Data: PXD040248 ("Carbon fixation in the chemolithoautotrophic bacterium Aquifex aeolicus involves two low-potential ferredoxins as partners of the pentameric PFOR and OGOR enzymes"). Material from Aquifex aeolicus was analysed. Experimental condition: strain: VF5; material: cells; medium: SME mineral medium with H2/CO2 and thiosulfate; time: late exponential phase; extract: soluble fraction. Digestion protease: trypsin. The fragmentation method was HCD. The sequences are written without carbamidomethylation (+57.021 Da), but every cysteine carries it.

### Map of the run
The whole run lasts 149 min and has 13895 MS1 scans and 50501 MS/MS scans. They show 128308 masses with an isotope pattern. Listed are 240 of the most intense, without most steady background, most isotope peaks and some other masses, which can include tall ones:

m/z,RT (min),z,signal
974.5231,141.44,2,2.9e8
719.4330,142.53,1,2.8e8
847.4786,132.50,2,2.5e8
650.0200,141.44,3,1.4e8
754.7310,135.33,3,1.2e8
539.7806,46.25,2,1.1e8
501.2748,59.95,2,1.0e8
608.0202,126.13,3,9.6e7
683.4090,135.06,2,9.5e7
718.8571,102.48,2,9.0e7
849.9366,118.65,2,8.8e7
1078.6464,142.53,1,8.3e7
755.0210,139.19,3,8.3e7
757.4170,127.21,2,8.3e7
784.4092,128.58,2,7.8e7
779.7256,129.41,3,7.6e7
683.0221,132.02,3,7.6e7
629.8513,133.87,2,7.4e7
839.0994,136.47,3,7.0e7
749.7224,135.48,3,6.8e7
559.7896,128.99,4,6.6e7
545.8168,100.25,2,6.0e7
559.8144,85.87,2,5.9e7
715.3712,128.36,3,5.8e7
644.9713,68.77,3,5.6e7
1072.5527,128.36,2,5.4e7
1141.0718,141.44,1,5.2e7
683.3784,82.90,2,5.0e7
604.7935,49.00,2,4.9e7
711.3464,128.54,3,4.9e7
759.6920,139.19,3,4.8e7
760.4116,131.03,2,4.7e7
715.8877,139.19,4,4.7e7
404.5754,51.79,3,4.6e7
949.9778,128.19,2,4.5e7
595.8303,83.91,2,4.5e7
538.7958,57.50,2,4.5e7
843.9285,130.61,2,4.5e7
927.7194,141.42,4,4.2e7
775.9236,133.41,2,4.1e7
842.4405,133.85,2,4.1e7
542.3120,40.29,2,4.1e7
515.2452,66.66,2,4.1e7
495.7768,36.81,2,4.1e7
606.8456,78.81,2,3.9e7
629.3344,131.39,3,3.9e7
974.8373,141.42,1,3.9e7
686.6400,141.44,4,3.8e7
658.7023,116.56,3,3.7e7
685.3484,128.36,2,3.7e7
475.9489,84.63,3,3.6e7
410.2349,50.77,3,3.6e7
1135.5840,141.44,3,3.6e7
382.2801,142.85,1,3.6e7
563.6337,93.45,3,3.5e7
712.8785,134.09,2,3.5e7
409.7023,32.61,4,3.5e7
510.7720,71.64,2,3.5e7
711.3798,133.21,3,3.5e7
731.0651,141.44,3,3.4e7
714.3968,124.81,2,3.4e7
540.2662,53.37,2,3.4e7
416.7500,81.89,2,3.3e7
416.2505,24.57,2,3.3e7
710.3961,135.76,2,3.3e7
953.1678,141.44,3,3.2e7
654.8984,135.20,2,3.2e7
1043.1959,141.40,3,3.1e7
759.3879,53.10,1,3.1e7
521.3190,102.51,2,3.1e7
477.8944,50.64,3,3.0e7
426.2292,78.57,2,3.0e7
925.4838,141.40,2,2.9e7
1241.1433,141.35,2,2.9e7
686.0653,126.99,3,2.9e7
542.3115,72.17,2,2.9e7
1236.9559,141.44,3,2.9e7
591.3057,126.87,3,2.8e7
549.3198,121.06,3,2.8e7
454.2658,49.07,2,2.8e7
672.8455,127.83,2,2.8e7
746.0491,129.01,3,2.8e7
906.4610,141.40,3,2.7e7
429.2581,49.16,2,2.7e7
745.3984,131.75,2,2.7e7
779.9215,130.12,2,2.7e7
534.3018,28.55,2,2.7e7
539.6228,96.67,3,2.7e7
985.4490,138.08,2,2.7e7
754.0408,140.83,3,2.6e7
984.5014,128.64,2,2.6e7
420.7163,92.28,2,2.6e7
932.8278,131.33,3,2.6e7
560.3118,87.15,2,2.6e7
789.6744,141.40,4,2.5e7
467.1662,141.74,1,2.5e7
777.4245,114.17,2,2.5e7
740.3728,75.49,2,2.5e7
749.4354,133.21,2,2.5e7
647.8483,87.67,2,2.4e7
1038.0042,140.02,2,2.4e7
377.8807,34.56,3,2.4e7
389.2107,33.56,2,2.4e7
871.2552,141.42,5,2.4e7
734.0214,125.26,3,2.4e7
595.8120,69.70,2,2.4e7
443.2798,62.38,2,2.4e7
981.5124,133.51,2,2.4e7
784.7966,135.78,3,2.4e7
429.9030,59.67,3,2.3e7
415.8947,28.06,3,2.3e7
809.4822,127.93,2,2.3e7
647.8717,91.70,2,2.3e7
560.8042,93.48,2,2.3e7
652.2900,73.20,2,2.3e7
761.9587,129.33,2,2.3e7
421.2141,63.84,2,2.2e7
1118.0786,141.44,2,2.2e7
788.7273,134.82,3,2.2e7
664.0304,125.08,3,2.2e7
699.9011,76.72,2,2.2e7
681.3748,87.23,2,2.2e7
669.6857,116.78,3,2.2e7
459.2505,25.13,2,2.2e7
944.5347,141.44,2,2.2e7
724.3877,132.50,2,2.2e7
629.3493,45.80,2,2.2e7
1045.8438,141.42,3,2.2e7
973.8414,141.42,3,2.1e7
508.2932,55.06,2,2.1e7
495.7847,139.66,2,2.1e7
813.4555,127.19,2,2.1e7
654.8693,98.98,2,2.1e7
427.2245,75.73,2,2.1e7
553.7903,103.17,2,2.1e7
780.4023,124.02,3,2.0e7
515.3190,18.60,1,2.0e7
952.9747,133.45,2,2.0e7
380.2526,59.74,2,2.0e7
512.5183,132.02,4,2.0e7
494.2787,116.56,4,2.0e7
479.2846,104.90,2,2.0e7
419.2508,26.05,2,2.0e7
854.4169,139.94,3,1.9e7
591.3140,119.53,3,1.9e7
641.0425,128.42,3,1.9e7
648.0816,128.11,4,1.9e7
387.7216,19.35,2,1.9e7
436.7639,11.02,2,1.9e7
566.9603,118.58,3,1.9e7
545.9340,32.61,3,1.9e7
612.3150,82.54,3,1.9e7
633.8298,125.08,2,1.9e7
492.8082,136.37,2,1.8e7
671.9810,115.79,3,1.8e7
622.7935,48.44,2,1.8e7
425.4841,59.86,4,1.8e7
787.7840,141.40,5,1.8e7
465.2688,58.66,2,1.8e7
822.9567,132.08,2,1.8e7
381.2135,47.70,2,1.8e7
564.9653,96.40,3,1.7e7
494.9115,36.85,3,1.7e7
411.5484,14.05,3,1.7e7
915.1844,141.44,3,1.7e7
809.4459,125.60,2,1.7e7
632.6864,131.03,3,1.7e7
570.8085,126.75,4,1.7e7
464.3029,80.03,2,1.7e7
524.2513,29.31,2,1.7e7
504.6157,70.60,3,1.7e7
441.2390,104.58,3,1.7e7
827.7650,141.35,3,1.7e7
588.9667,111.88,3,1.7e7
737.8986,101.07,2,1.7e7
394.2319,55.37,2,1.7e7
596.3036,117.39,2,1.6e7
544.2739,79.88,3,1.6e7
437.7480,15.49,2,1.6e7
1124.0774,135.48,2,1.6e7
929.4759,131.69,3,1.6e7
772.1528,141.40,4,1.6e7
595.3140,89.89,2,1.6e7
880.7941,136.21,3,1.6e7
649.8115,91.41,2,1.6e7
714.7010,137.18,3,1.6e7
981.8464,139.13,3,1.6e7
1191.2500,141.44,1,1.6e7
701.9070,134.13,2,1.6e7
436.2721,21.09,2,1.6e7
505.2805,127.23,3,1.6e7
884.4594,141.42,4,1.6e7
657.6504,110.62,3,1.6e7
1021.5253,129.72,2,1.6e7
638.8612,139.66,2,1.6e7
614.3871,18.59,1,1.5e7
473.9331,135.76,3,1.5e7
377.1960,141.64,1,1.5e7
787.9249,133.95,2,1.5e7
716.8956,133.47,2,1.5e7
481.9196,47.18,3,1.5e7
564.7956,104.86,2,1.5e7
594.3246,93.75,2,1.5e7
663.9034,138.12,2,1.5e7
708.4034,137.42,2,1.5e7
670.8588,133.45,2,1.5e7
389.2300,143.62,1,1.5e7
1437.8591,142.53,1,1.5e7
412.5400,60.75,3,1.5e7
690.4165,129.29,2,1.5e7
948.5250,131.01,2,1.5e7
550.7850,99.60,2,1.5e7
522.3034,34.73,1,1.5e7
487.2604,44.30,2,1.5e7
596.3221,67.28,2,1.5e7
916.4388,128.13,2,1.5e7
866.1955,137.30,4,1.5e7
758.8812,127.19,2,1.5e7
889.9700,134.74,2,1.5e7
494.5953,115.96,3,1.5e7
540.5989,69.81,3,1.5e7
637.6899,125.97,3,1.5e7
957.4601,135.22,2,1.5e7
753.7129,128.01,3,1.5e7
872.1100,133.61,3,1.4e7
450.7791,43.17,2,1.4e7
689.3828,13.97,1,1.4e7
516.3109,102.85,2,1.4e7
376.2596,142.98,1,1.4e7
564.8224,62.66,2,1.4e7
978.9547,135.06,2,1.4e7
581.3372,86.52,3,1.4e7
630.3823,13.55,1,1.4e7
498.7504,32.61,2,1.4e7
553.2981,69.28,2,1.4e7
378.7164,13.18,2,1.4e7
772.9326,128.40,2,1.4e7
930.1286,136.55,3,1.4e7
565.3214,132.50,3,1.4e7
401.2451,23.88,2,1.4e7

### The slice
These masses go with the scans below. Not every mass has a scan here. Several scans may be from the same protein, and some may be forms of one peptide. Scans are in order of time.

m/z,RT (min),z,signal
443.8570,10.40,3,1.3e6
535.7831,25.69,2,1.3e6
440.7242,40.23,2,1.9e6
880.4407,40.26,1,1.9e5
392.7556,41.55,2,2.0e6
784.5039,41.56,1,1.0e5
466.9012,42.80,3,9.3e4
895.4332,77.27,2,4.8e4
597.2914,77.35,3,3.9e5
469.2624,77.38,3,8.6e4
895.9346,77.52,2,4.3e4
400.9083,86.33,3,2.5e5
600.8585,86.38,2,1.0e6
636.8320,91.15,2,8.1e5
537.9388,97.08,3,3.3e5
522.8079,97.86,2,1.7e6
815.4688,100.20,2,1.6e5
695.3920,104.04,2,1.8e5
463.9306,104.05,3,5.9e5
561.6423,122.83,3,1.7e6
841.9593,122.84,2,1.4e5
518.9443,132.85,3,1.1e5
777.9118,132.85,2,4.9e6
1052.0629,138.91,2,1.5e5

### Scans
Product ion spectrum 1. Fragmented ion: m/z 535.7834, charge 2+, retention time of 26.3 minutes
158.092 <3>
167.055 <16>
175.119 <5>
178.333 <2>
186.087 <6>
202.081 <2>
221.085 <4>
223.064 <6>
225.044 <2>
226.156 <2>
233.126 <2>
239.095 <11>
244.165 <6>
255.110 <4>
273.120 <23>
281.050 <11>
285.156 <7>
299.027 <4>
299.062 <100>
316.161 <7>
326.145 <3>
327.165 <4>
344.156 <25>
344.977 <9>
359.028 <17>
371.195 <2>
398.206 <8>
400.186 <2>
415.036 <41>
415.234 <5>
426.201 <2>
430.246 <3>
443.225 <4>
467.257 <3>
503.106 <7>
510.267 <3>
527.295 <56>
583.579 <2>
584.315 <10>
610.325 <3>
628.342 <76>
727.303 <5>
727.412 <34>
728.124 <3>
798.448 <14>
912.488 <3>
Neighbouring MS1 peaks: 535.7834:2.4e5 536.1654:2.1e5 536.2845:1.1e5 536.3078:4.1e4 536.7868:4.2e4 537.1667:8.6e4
Possible peptides:
1. ASNAVTPPTGR (confidence 99%)
Source protein: Transcription termination factor Rho (rho, O67031)
Fragment matches: 158.092 = y(1)-NH3 | 175.119 = y(1) | 186.087 = internal-NA | 202.081 = internal-SN | 255.110 = b(3)-H2O | 273.120 = b(3) | 285.156 = internal-NAV | 316.161 = y(3)-NH3 | 326.145 = b(4)-H2O | 344.156 = b(4) | 426.201 = b(5)-NH3 | 443.225 = b(5) | 510.267 = y(5)-NH3 | 527.295 = y(5) | 610.325 = y(6)-H2O | 628.342 = y(6) | 727.412 = y(7) | 798.448 = y(8) | 912.488 = y(9)

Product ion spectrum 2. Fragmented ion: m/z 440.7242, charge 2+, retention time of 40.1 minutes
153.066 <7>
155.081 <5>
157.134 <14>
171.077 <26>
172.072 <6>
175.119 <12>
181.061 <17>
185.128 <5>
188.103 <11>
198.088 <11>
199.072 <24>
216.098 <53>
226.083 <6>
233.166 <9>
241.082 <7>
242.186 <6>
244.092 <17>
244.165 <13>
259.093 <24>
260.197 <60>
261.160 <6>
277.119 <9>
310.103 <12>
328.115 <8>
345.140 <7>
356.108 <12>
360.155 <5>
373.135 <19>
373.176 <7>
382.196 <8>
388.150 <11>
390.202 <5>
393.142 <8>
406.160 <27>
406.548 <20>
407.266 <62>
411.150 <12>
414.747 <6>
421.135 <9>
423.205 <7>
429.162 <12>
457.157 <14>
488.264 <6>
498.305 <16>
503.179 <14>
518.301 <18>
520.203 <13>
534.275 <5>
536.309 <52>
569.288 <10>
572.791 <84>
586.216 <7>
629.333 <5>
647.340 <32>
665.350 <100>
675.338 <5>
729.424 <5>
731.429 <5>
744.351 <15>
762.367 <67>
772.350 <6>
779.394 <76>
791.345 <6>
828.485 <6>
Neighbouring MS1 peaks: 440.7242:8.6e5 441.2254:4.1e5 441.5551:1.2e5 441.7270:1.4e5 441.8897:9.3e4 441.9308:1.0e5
Possible peptides:
1. TNEEFLK (confidence 99%)
Source protein: Transcription termination factor Rho (rho, O67031)
Fragment matches: 188.103 = a(2) | 198.088 = b(2)-H2O | 199.072 = b(2)-NH3 | 216.098 = b(2) | 226.083 = internal-NE-H2O | 233.166 = internal-FL-CO | 241.082 = internal-EE-H2O | 242.186 = y(2)-H2O | 244.092 = internal-NE | 259.093 = internal-EE | 260.197 = y(2) | 261.160 = internal-FL | 277.119 = internal-EF | 328.115 = b(3)-NH3 | 345.140 = b(3) | 373.135 = internal-NEE | 388.150 = internal-EEF-H2O | 390.202 = y(6)^2 | 406.160 = internal-EEF | 407.266 = y(3) | 457.157 = b(4)-NH3 | 518.301 = y(4)-H2O | 520.203 = internal-NEEF | 536.309 = y(4) | 647.340 = y(5)-H2O | 665.350 = y(5) | 762.367 = y(6)-NH3 | 779.394 = y(6)

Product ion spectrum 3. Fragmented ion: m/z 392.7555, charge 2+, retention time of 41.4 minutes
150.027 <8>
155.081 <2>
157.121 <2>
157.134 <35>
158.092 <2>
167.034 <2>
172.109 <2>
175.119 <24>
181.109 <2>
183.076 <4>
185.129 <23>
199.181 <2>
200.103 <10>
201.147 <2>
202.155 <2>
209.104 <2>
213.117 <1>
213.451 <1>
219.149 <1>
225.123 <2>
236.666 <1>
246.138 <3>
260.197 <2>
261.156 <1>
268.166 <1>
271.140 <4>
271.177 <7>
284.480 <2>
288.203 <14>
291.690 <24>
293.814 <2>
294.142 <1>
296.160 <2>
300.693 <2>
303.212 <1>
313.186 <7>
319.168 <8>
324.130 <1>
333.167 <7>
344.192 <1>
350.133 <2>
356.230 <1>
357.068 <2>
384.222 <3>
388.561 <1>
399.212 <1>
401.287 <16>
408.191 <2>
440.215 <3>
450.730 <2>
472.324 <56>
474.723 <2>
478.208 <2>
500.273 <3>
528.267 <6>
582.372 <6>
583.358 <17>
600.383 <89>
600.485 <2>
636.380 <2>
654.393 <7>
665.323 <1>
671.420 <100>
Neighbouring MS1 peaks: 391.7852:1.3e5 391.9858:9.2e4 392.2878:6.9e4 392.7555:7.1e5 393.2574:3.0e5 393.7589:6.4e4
Possible peptides:
1. IAQAIIR (confidence 99%)
Source protein: Transcription termination factor Rho (rho, O67031)
Fragment matches: 157.134 = a(2) | 158.092 = y(1)-NH3 | 172.109 = internal-AQ-CO | 175.119 = y(1) | 185.129 = b(2) | 200.103 = internal-AQ | 236.666 = y(4)^2 | 271.140 = internal-AQA | 271.177 = y(2)-NH3 | 288.203 = y(2) | 296.160 = b(3)-NH3 | 300.693 = y(5)^2 | 313.186 = b(3) | 356.230 = a(4) | 384.222 = b(4) | 401.287 = y(3) | 472.324 = y(4) | 583.358 = y(5)-NH3 | 600.383 = y(5) | 654.393 = y(6)-NH3 | 671.420 = y(6)

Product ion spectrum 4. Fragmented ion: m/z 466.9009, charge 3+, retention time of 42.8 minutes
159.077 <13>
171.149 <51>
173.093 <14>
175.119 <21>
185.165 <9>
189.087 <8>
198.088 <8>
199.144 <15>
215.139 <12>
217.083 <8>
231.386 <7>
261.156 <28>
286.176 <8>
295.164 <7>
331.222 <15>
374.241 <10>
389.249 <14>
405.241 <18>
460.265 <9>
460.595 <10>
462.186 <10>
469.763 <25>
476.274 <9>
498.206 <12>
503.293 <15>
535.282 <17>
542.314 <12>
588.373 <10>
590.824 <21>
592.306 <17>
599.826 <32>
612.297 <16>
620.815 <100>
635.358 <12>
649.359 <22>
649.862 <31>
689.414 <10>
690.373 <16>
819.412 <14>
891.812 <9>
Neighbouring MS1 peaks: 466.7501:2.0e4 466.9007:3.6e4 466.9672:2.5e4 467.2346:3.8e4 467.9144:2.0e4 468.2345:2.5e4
Possible peptides:
1. GTGNMEIHLDRR (confidence 99%)
Source protein: Transcription termination factor Rho (rho, O67031)
Fragment matches: 159.077 = b(2) | 175.119 = y(1) | 198.088 = b(3)-H2O | 331.222 = y(2) | 405.241 = y(6)^2 | 469.763 = y(7)^2 | 535.282 = y(8)^2 | 592.306 = y(9)^2 | 612.297 = y(10)-NH3^2 | 620.815 = y(10)^2

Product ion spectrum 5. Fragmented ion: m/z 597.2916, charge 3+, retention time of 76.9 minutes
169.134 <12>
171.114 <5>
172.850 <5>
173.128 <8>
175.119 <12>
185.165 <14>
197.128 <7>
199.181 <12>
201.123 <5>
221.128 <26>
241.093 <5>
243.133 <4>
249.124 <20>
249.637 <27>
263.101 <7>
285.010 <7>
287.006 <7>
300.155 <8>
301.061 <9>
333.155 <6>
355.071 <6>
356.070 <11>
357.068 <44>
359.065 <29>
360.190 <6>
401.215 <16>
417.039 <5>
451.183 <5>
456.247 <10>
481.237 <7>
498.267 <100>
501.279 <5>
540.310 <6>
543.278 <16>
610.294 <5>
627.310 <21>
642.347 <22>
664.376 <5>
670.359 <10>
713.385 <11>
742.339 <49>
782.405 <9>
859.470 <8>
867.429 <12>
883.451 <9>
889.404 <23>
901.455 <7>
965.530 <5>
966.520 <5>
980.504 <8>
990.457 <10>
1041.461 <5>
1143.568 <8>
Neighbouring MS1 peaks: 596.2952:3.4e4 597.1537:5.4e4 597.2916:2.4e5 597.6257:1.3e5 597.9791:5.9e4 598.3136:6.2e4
Possible peptides:
1. DKAEVVASTFDEPPER (confidence 99%)
Source protein: Transcription termination factor Rho (rho, O67031)
Fragment matches: 171.114 = internal-VA | 175.119 = y(1) | 221.128 = internal-TF-CO | 249.124 = internal-TF | 249.637 = y(4)^2 | 263.101 = internal-FD | 300.155 = internal-AEV | 401.215 = y(3) | 451.183 = internal-STFD | 481.237 = y(4)-NH3 | 498.267 = y(4) | 543.278 = b(5) | 627.310 = y(5) | 642.347 = b(6) | 713.385 = b(7) | 742.339 = y(6) | 782.405 = b(8)-H2O | 883.451 = b(9)-H2O | 889.404 = y(7) | 901.455 = b(9) | 990.457 = y(8)

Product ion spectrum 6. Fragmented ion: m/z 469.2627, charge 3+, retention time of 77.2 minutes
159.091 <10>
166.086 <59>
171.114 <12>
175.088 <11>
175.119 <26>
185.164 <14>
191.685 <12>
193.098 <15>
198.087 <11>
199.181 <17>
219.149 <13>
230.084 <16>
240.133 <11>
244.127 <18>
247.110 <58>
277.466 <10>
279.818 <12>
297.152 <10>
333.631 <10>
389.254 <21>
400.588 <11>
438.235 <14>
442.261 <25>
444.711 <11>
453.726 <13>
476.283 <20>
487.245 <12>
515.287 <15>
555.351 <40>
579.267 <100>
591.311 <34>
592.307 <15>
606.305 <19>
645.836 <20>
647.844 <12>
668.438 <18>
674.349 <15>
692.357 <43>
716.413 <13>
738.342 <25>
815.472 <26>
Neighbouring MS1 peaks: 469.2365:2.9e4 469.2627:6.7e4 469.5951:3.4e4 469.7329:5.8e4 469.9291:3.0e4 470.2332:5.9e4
Possible peptides:
1. KDVVILM(+15.99)DSLTR (confidence 99%)
Source protein: Transcription termination factor Rho (rho, O67031)
Fragment matches: 175.119 = y(1) | 244.127 = b(2) | 389.254 = y(3) | 442.261 = b(4) | 476.283 = y(4) | 555.351 = b(5) | 591.311 = y(5) | 668.438 = b(6) | 674.349 = y(6)-CH4SO | 738.342 = y(6) | 815.472 = b(7)

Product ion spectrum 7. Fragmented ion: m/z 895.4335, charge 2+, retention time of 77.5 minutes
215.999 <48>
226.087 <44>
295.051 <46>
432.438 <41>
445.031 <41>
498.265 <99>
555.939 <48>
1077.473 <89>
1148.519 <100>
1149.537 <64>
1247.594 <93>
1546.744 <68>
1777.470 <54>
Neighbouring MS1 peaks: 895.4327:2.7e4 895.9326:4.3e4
Possible peptides:
1. DKAEVVASTFDEPPER (confidence 90%)
Source protein: Transcription termination factor Rho (rho, O67031)
Fragment matches: 498.265 = y(4) | 1077.473 = y(9) | 1148.519 = y(10) | 1247.594 = y(11) | 1546.744 = y(14)

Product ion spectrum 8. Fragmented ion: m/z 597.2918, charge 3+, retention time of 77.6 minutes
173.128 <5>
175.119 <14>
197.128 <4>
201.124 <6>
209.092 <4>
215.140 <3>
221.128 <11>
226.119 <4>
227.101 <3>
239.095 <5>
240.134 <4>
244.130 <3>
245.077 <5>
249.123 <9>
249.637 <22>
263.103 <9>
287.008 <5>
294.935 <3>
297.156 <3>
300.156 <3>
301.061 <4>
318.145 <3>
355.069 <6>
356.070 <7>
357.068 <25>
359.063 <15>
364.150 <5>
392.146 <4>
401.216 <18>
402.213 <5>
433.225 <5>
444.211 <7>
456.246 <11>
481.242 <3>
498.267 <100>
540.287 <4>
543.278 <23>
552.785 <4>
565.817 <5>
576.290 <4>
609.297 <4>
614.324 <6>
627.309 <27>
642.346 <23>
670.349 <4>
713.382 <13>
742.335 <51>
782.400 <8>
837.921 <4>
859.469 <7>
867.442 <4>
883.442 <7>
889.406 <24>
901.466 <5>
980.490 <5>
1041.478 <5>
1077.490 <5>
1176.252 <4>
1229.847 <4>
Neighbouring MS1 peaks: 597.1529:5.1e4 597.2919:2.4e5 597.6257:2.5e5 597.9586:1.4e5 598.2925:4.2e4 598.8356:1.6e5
Same precursor as scan 5. The peaks in common include that scan's b(9), y(1), y(3), y(4), y(4)^2, y(5), y(6) and y(7).
Possible peptides:
1. DKAEVVASTFDEPPER (confidence 99%)
Source protein: Transcription termination factor Rho (rho, O67031)
Fragment matches: 175.119 = y(1) | 221.128 = internal-TF-CO | 226.119 = b(2)-H2O | 227.101 = b(2)-NH3 | 244.130 = b(2) | 245.077 = internal-DE | 249.123 = internal-TF | 249.637 = y(4)^2 | 263.103 = internal-FD | 297.156 = b(3)-H2O | 300.156 = internal-AEV | 364.150 = internal-TFD | 392.146 = internal-FDE | 401.216 = y(3) | 444.211 = b(4) | 481.242 = y(4)-NH3 | 498.267 = y(4) | 543.278 = b(5) | 609.297 = y(5)-H2O | 627.309 = y(5) | 642.346 = b(6) | 713.382 = b(7) | 742.335 = y(6) | 782.400 = b(8)-H2O | 837.921 = y(15)^2 | 889.406 = y(7) | 901.466 = b(9) | 1077.490 = y(9)

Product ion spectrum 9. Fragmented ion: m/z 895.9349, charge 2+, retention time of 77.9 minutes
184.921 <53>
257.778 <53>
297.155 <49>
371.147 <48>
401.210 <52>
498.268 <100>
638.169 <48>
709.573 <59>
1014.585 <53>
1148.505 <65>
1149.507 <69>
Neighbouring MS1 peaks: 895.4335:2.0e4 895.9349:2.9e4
Possible peptides:
1. DKAEVVASTFDEPPER selected as M+1 (confidence 60%)
Source protein: Transcription termination factor Rho (rho, O67031), if the peptide is right
Fragment matches: 297.155 = b(3)-H2O | 401.210 = y(3) | 498.268 = y(4) | 1148.505 = y(10) | 1149.507 = y(10) isotope

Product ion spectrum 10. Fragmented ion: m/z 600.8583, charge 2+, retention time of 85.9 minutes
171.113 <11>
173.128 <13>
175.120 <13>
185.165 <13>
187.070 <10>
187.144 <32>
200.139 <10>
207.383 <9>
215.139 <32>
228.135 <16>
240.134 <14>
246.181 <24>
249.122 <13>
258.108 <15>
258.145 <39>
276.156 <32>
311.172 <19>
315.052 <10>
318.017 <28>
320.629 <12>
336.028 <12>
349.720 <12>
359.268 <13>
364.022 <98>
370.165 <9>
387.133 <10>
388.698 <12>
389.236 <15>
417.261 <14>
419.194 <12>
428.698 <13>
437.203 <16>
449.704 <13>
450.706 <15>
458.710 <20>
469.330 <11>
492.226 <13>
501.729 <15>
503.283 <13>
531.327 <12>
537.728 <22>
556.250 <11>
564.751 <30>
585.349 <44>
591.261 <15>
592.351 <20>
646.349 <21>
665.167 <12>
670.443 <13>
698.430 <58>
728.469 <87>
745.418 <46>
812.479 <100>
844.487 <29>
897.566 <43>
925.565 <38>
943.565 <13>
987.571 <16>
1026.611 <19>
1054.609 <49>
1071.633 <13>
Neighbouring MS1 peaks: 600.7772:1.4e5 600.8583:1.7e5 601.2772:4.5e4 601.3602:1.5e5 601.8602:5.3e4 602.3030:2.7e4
Possible peptides:
1. RIFPAINIEK (confidence 99%)
Source protein: Transcription termination factor Rho (rho, O67031)
Fragment matches: 258.145 = y(2)-H2O | 276.156 = y(2) | 349.720 = b(6)^2 | 389.236 = y(3) | 417.261 = b(3) | 503.283 = y(4) | 585.349 = b(5) | 592.351 = p-NH3^2 | 670.443 = a(6) | 698.430 = b(6) | 812.479 = b(7) | 897.566 = a(8) | 925.565 = b(8) | 1026.611 = y(9)-H2O | 1054.609 = b(9)

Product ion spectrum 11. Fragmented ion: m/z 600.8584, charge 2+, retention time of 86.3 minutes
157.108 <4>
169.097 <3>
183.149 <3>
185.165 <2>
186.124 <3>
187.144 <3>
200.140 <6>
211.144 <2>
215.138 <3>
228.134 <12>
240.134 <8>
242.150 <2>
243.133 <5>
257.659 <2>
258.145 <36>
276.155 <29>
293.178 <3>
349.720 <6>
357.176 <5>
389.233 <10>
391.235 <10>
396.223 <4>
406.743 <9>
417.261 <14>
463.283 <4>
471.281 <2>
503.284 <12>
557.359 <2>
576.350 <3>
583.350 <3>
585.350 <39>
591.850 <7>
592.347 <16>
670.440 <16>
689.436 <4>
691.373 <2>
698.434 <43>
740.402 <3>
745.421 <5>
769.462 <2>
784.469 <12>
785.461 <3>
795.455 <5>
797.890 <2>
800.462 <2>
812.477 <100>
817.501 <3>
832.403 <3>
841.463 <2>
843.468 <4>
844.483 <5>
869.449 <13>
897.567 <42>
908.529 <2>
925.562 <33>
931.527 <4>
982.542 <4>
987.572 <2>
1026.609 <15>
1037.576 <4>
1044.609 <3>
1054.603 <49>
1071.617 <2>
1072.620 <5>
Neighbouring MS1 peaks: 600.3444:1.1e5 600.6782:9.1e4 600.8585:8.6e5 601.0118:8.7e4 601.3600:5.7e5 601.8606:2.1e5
Same precursor as scan 10 and at about the same time. Recurring here: scan 10's b(5), b(6), b(6)^2, b(7), b(8), b(9), y(2) and y(4).
Possible peptides:
1. RIFPAINIEK (confidence 99%)
Source protein: Transcription termination factor Rho (rho, O67031)
Fragment matches: 169.097 = internal-PA | 200.140 = internal-IN-CO | 215.138 = internal-IE-CO | 228.134 = internal-IN | 243.133 = internal-IE | 258.145 = y(2)-H2O | 276.155 = y(2) | 293.178 = b(5)^2 | 349.720 = b(6)^2 | 357.176 = internal-NIE | 396.223 = internal-PAIN | 406.743 = b(7)^2 | 417.261 = b(3) | 463.283 = b(8)^2 | 503.284 = y(4) | 557.359 = a(5) | 585.350 = b(5) | 591.850 = p-H2O^2 | 592.347 = p-NH3^2 | 670.440 = a(6) | 698.434 = b(6) | 795.455 = b(7)-NH3 | 812.477 = b(7) | 897.567 = a(8) | 908.529 = b(8)-NH3 | 925.562 = b(8) | 931.527 = y(8) | 1026.609 = a(9) | 1037.576 = b(9)-NH3 | 1044.609 = y(9) | 1054.603 = b(9)

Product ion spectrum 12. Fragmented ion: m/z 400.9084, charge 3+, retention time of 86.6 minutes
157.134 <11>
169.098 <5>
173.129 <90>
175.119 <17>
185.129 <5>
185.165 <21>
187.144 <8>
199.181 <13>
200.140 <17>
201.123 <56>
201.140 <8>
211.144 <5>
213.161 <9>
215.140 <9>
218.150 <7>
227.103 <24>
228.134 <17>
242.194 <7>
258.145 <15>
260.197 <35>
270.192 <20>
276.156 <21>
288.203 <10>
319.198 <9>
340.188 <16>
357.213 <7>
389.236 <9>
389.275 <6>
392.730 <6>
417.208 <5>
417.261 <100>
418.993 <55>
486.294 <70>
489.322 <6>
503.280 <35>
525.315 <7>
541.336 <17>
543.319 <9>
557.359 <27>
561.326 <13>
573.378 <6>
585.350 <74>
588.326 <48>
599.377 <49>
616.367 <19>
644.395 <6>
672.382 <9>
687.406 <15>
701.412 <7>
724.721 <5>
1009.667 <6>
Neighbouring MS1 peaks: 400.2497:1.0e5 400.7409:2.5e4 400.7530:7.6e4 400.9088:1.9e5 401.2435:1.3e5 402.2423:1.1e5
The same neutral mass as scan 11, in a different charge state and at about the same time. The peaks in common include scan 11's b(3), b(5), y(2) and y(4).
Possible peptides:
1. RIFPAINIEK (confidence 99%)
Source protein: Transcription termination factor Rho (rho, O67031)
Fragment matches: 242.194 = a(2) | 258.145 = y(2)-H2O | 270.192 = b(2) | 276.156 = y(2) | 389.236 = y(3) | 392.730 = y(7)^2 | 417.261 = b(3) | 503.280 = y(4) | 585.350 = b(5) | 616.367 = y(5) | 687.406 = y(6)

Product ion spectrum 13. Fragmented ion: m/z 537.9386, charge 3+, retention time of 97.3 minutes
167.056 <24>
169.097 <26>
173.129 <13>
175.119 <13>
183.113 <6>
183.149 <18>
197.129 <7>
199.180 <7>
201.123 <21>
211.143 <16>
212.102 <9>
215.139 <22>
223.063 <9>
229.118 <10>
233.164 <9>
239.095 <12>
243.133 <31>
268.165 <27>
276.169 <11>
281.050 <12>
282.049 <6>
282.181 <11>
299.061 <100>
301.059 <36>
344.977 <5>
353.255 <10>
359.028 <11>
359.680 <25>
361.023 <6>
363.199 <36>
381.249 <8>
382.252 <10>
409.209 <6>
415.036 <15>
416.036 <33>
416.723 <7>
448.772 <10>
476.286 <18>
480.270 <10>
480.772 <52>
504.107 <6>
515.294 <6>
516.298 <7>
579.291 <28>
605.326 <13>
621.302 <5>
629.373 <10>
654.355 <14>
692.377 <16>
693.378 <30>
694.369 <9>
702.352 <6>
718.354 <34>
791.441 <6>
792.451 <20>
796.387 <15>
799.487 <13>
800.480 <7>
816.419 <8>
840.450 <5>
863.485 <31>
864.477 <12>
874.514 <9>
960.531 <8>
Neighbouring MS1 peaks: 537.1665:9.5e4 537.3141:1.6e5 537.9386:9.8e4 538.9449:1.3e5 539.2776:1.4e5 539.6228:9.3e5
Possible peptides:
1. FKLEYDPNELSTR (confidence 90%)
Source protein: Transcription termination factor Rho (rho, O67031)
Fragment matches: 175.119 = y(1) | 276.169 = b(2) | 363.199 = y(3) | 476.286 = y(4) | 605.326 = y(5) | 796.387 = b(6) | 816.419 = y(7)
Further peaks fit a co-eluting peptide: IPAVLGVM(+15.99)TR (2+, m/z 536.81): 211.143 = b(2) | 282.181 = b(3) | 381.249 = b(4) | 579.291 = y(5) | 692.377 = y(6) | 791.441 = y(7)

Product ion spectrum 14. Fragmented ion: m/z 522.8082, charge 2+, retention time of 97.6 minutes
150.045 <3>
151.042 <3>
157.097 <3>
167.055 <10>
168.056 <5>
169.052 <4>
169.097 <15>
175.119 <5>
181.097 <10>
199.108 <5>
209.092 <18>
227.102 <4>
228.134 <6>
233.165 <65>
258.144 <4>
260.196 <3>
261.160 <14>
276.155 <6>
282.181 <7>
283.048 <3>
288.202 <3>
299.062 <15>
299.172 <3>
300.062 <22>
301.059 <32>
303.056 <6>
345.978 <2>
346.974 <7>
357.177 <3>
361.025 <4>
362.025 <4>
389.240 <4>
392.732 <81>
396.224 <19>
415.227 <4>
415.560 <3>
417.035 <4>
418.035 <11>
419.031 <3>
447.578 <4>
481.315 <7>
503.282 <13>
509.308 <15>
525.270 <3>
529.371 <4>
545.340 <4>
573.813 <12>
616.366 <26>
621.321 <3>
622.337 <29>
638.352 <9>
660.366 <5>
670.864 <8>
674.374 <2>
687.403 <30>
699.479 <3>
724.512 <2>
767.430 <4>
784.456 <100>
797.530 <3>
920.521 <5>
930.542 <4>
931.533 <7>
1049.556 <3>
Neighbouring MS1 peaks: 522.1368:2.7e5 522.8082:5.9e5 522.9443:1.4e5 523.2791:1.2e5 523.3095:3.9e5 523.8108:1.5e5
Relative to scan 10, this peptide measures about 156.10 Da lighter. Recurring here: that scan's y(2), y(3) and y(4). Moved by the same mass: scan 10's b(3) to 261.160 (b(2) here).
Possible peptides:
1. IFPAINIEK (confidence 99%)
Source protein: Transcription termination factor Rho (rho, O67031)
Fragment matches: 169.097 = internal-PA | 228.134 = internal-IN | 233.165 = a(2) | 258.144 = y(2)-H2O | 261.160 = b(2) | 276.155 = y(2) | 282.181 = internal-PAI | 299.172 = internal-AIN | 357.177 = internal-NIE | 389.240 = y(3) | 392.732 = y(7)^2 | 396.224 = internal-PAIN | 503.282 = y(4) | 509.308 = internal-PAINI | 616.366 = y(5) | 638.352 = internal-PAINIE | 687.403 = y(6) | 767.430 = y(7)-NH3 | 784.456 = y(7) | 931.533 = y(8)

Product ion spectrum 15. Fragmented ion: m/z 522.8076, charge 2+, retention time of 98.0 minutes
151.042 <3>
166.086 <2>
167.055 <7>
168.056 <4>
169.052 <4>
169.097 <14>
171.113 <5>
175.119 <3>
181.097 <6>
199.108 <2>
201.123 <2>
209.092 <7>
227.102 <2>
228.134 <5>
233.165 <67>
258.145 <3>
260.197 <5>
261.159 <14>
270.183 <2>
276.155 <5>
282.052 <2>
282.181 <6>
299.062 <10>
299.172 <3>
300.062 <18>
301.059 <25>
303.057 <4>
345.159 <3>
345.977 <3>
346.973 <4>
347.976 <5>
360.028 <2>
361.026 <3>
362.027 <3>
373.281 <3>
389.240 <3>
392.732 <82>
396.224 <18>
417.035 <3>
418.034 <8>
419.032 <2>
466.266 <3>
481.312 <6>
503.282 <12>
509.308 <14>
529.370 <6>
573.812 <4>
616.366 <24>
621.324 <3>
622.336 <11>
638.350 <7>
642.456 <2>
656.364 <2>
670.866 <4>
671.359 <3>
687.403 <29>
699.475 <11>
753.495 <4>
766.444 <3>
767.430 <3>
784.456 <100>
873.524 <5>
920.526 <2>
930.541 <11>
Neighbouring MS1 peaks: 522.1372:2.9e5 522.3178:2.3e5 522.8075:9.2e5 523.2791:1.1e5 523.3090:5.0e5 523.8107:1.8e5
The same precursor as scan 14 and at about the same time. Shared peaks include scan 14's b(2), y(2), y(3), y(4), y(5), y(6), y(7) and y(7)^2.
Possible peptides:
1. IFPAINIEK (confidence 99%)
Source protein: Transcription termination factor Rho (rho, O67031)
Fragment matches: 169.097 = internal-PA | 228.134 = internal-IN | 233.165 = a(2) | 258.145 = y(2)-H2O | 261.159 = b(2) | 276.155 = y(2) | 282.181 = internal-PAI | 299.172 = internal-AIN | 389.240 = y(3) | 392.732 = y(7)^2 | 396.224 = internal-PAIN | 466.266 = y(8)^2 | 503.282 = y(4) | 509.308 = internal-PAINI | 616.366 = y(5) | 638.350 = internal-PAINIE | 687.403 = y(6) | 766.444 = y(7)-H2O | 767.430 = y(7)-NH3 | 784.456 = y(7)

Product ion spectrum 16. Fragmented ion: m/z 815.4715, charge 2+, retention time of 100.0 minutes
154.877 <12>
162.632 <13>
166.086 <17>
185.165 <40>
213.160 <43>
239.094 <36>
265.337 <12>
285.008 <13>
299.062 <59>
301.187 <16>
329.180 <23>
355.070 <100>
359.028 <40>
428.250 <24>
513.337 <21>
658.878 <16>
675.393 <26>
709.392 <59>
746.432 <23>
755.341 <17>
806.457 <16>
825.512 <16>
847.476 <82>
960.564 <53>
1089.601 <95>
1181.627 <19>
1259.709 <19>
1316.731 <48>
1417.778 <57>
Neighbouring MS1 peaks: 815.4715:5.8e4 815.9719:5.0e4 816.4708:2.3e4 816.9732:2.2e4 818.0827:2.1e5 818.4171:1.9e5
Possible peptides:
1. VLTGGIEITAFQRPK (confidence 99%)
Source protein: Transcription termination factor Rho (rho, O67031)
Fragment matches: 185.165 = a(2) | 213.160 = b(2) | 329.180 = internal-LTGG | 428.250 = b(5) | 675.393 = y(5) | 709.392 = y(13)^2 | 746.432 = y(6) | 806.457 = p-H2O^2 | 847.476 = y(7) | 960.564 = y(8) | 1089.601 = y(9) | 1259.709 = y(11) | 1316.731 = y(12) | 1417.778 = y(13)

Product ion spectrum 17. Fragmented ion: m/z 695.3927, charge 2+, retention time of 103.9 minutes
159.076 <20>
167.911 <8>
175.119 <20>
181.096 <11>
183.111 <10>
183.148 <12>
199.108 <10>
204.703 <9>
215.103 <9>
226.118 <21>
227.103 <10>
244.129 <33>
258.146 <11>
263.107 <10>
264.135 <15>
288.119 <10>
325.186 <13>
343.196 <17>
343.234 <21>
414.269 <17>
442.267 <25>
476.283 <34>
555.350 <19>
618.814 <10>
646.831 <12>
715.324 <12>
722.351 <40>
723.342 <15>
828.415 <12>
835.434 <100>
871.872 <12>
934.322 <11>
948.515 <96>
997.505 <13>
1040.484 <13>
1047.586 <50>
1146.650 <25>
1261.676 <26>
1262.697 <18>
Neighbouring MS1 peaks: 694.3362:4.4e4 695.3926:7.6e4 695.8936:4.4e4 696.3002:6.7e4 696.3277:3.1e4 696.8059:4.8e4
Relative to scan 6, the neutral mass is about 16.00 Da lighter. Shared peaks include scan 6's b(2), b(4), b(5), y(1) and y(4). Moved by the same mass: that scan's y(6) to 722.351.
Possible peptides:
1. KDVVILMDSLTR (confidence 99%)
Source protein: Transcription termination factor Rho (rho, O67031)
Fragment matches: 175.119 = y(1) | 215.103 = internal-DV | 226.118 = b(2)-H2O | 227.103 = b(2)-NH3 | 244.129 = b(2) | 325.186 = b(3)-H2O | 343.196 = b(3) | 414.269 = a(4) | 442.267 = b(4) | 476.283 = y(4) | 555.350 = b(5) | 722.351 = y(6) | 835.434 = y(7) | 948.515 = y(8) | 1047.586 = y(9) | 1146.650 = y(10) | 1261.676 = y(11)

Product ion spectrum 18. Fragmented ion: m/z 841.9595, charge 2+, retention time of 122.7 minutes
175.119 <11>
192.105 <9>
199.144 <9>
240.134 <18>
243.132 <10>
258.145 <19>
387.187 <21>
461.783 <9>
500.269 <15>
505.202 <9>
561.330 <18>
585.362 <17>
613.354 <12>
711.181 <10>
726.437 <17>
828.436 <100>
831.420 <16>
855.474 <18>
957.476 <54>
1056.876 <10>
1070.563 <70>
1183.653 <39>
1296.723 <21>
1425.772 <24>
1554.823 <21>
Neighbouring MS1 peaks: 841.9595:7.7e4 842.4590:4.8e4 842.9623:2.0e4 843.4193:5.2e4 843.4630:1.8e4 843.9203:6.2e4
Possible peptides:
1. KEELLLEPWELQR (confidence 99%)
Source protein: Transcription termination factor Rho (rho, O67031)
Fragment matches: 175.119 = y(1) | 240.134 = b(2)-H2O | 243.132 = internal-EL | 258.145 = b(2) | 387.187 = b(3) | 500.269 = b(4) | 585.362 = a(5) | 613.354 = b(5) | 726.437 = b(6) | 828.436 = y(6) | 855.474 = b(7) | 957.476 = y(7) | 1070.563 = y(8) | 1183.653 = y(9) | 1296.723 = y(10) | 1425.772 = y(11) | 1554.823 = y(12)

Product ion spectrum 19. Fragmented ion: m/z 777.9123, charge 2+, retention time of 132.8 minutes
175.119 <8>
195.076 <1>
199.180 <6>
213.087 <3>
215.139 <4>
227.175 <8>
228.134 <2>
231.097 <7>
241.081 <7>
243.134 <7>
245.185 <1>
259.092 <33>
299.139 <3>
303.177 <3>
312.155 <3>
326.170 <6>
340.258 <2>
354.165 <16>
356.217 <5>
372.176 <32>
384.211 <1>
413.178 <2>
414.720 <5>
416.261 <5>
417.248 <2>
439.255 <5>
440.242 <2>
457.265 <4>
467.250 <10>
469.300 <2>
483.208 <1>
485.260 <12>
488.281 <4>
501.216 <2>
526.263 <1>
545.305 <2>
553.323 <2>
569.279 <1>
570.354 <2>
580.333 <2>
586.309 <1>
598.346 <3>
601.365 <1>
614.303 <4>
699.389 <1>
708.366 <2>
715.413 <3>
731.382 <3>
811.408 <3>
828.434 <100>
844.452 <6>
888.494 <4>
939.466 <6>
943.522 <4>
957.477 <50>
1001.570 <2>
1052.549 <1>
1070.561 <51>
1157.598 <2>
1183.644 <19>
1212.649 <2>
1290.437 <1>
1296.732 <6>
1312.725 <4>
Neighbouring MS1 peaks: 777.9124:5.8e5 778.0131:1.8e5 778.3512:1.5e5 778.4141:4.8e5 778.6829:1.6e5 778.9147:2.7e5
Relative to scan 18, this peptide measures about 128.09 Da lighter. Recurring here: scan 18's y(1), y(6), y(7), y(8), y(9) and y(10). Moved by the same mass: that scan's b(3) to 259.092 (b(2) here), b(4) to 372.176 (b(3) here), b(5) to 485.260 (b(4) here), b(6) to 598.346 (b(5) here).
Possible peptides:
1. EELLLEPWELQR (confidence 99%)
Source protein: Transcription termination factor Rho (rho, O67031)
Fragment matches: 175.119 = y(1) | 199.180 = internal-LL-CO | 215.139 = internal-EL-CO | 227.175 = internal-LL | 231.097 = a(2) | 241.081 = b(2)-H2O | 243.134 = internal-EL | 259.092 = b(2) | 303.177 = y(2) | 340.258 = internal-LLL | 354.165 = b(3)-H2O | 356.217 = internal-ELL | 372.176 = b(3) | 413.178 = internal-EPW | 414.720 = y(6)^2 | 416.261 = y(3) | 457.265 = a(4) | 467.250 = b(4)-H2O | 469.300 = internal-ELLL | 485.260 = b(4) | 526.263 = internal-LEPW | 545.305 = y(4) | 580.333 = b(5)-H2O | 598.346 = b(5) | 731.382 = y(5) | 811.408 = y(6)-NH3 | 828.434 = y(6) | 939.466 = y(7)-H2O | 957.477 = y(7) | 1052.549 = y(8)-H2O | 1070.561 = y(8) | 1183.644 = y(9) | 1296.732 = y(10)

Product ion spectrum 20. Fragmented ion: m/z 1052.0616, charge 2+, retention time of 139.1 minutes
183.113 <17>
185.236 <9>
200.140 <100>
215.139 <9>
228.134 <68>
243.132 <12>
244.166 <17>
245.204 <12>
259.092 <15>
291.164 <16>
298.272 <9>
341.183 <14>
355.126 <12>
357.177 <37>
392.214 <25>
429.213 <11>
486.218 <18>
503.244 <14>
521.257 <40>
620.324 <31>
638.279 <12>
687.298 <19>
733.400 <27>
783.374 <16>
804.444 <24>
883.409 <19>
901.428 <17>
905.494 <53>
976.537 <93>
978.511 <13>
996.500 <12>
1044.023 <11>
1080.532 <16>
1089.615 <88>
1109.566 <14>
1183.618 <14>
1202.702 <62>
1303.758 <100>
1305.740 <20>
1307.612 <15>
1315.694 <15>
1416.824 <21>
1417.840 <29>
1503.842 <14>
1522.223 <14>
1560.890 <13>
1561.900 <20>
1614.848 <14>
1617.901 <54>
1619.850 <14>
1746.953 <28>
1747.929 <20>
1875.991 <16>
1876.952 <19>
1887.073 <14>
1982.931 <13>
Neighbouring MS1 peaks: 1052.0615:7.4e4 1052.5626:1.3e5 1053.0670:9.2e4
Possible peptides:
1. NIEEGGSLTIIATALVETGSK (confidence 99%)
Source protein: Transcription termination factor Rho (rho, O67031)
Fragment matches: 200.140 = a(2) | 215.139 = internal-LT | 228.134 = b(2) | 243.132 = internal-IE | 259.092 = internal-EE | 291.164 = y(3) | 357.177 = b(3) | 392.214 = y(4) | 486.218 = b(4) | 503.244 = y(5)-H2O | 521.257 = y(5) | 620.324 = y(6) | 687.298 = b(7) | 733.400 = y(7) | 804.444 = y(8) | 883.409 = b(9)-H2O | 901.428 = b(9) | 905.494 = y(9) | 976.537 = y(10) | 996.500 = b(10)-H2O | 1089.615 = y(11) | 1202.702 = y(12) | 1303.758 = y(13) | 1416.824 = y(14) | 1503.842 = y(15) | 1560.890 = y(16) | 1561.900 = y(16) isotope | 1617.901 = y(17) | 1746.953 = y(18) | 1875.991 = y(19)

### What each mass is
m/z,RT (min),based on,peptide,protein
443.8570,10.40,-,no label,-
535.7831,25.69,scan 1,ASNAVTPPTGR,rho
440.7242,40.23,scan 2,TNEEFLK,rho
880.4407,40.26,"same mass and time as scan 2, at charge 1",TNEEFLK,rho
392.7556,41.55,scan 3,IAQAIIR,rho
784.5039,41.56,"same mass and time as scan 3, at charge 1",IAQAIIR,rho
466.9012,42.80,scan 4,GTGNMEIHLDRR,rho
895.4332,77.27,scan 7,DKAEVVASTFDEPPER,rho
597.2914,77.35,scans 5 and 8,DKAEVVASTFDEPPER,rho
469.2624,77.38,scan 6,KDVVILM(+15.99)DSLTR,rho
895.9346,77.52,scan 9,DKAEVVASTFDEPPER selected as M+1 (uncertain),"rho, if the peptide is right"
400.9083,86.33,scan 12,RIFPAINIEK,rho
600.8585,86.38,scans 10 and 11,RIFPAINIEK,rho
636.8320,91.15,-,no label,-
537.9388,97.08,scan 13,FKLEYDPNELSTR,rho
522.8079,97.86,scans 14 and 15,IFPAINIEK,rho
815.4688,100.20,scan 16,VLTGGIEITAFQRPK,rho
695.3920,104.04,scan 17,KDVVILMDSLTR,rho
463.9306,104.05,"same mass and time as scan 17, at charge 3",KDVVILMDSLTR,rho
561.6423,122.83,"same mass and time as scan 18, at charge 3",KEELLLEPWELQR,rho
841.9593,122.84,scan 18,KEELLLEPWELQR,rho
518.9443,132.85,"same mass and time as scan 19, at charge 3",EELLLEPWELQR,rho
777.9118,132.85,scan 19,EELLLEPWELQR,rho
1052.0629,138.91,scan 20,NIEEGGSLTIIATALVETGSK,rho

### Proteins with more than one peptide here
- Scans 1, 2, 3, 4, 5, 6, 7, 8, 10, 11, 12, 13, 14, 15, 16, 17, 18, 19 and 20: 13 peptides of Transcription termination factor Rho (rho, O67031). These scans cover residues 164-176, 207-213, 241-256, 276-287, 291-316, 324-344, 355-366, 371-380, 385-397 and 426-432 of its 436 residues. Scan 9 may belong here too.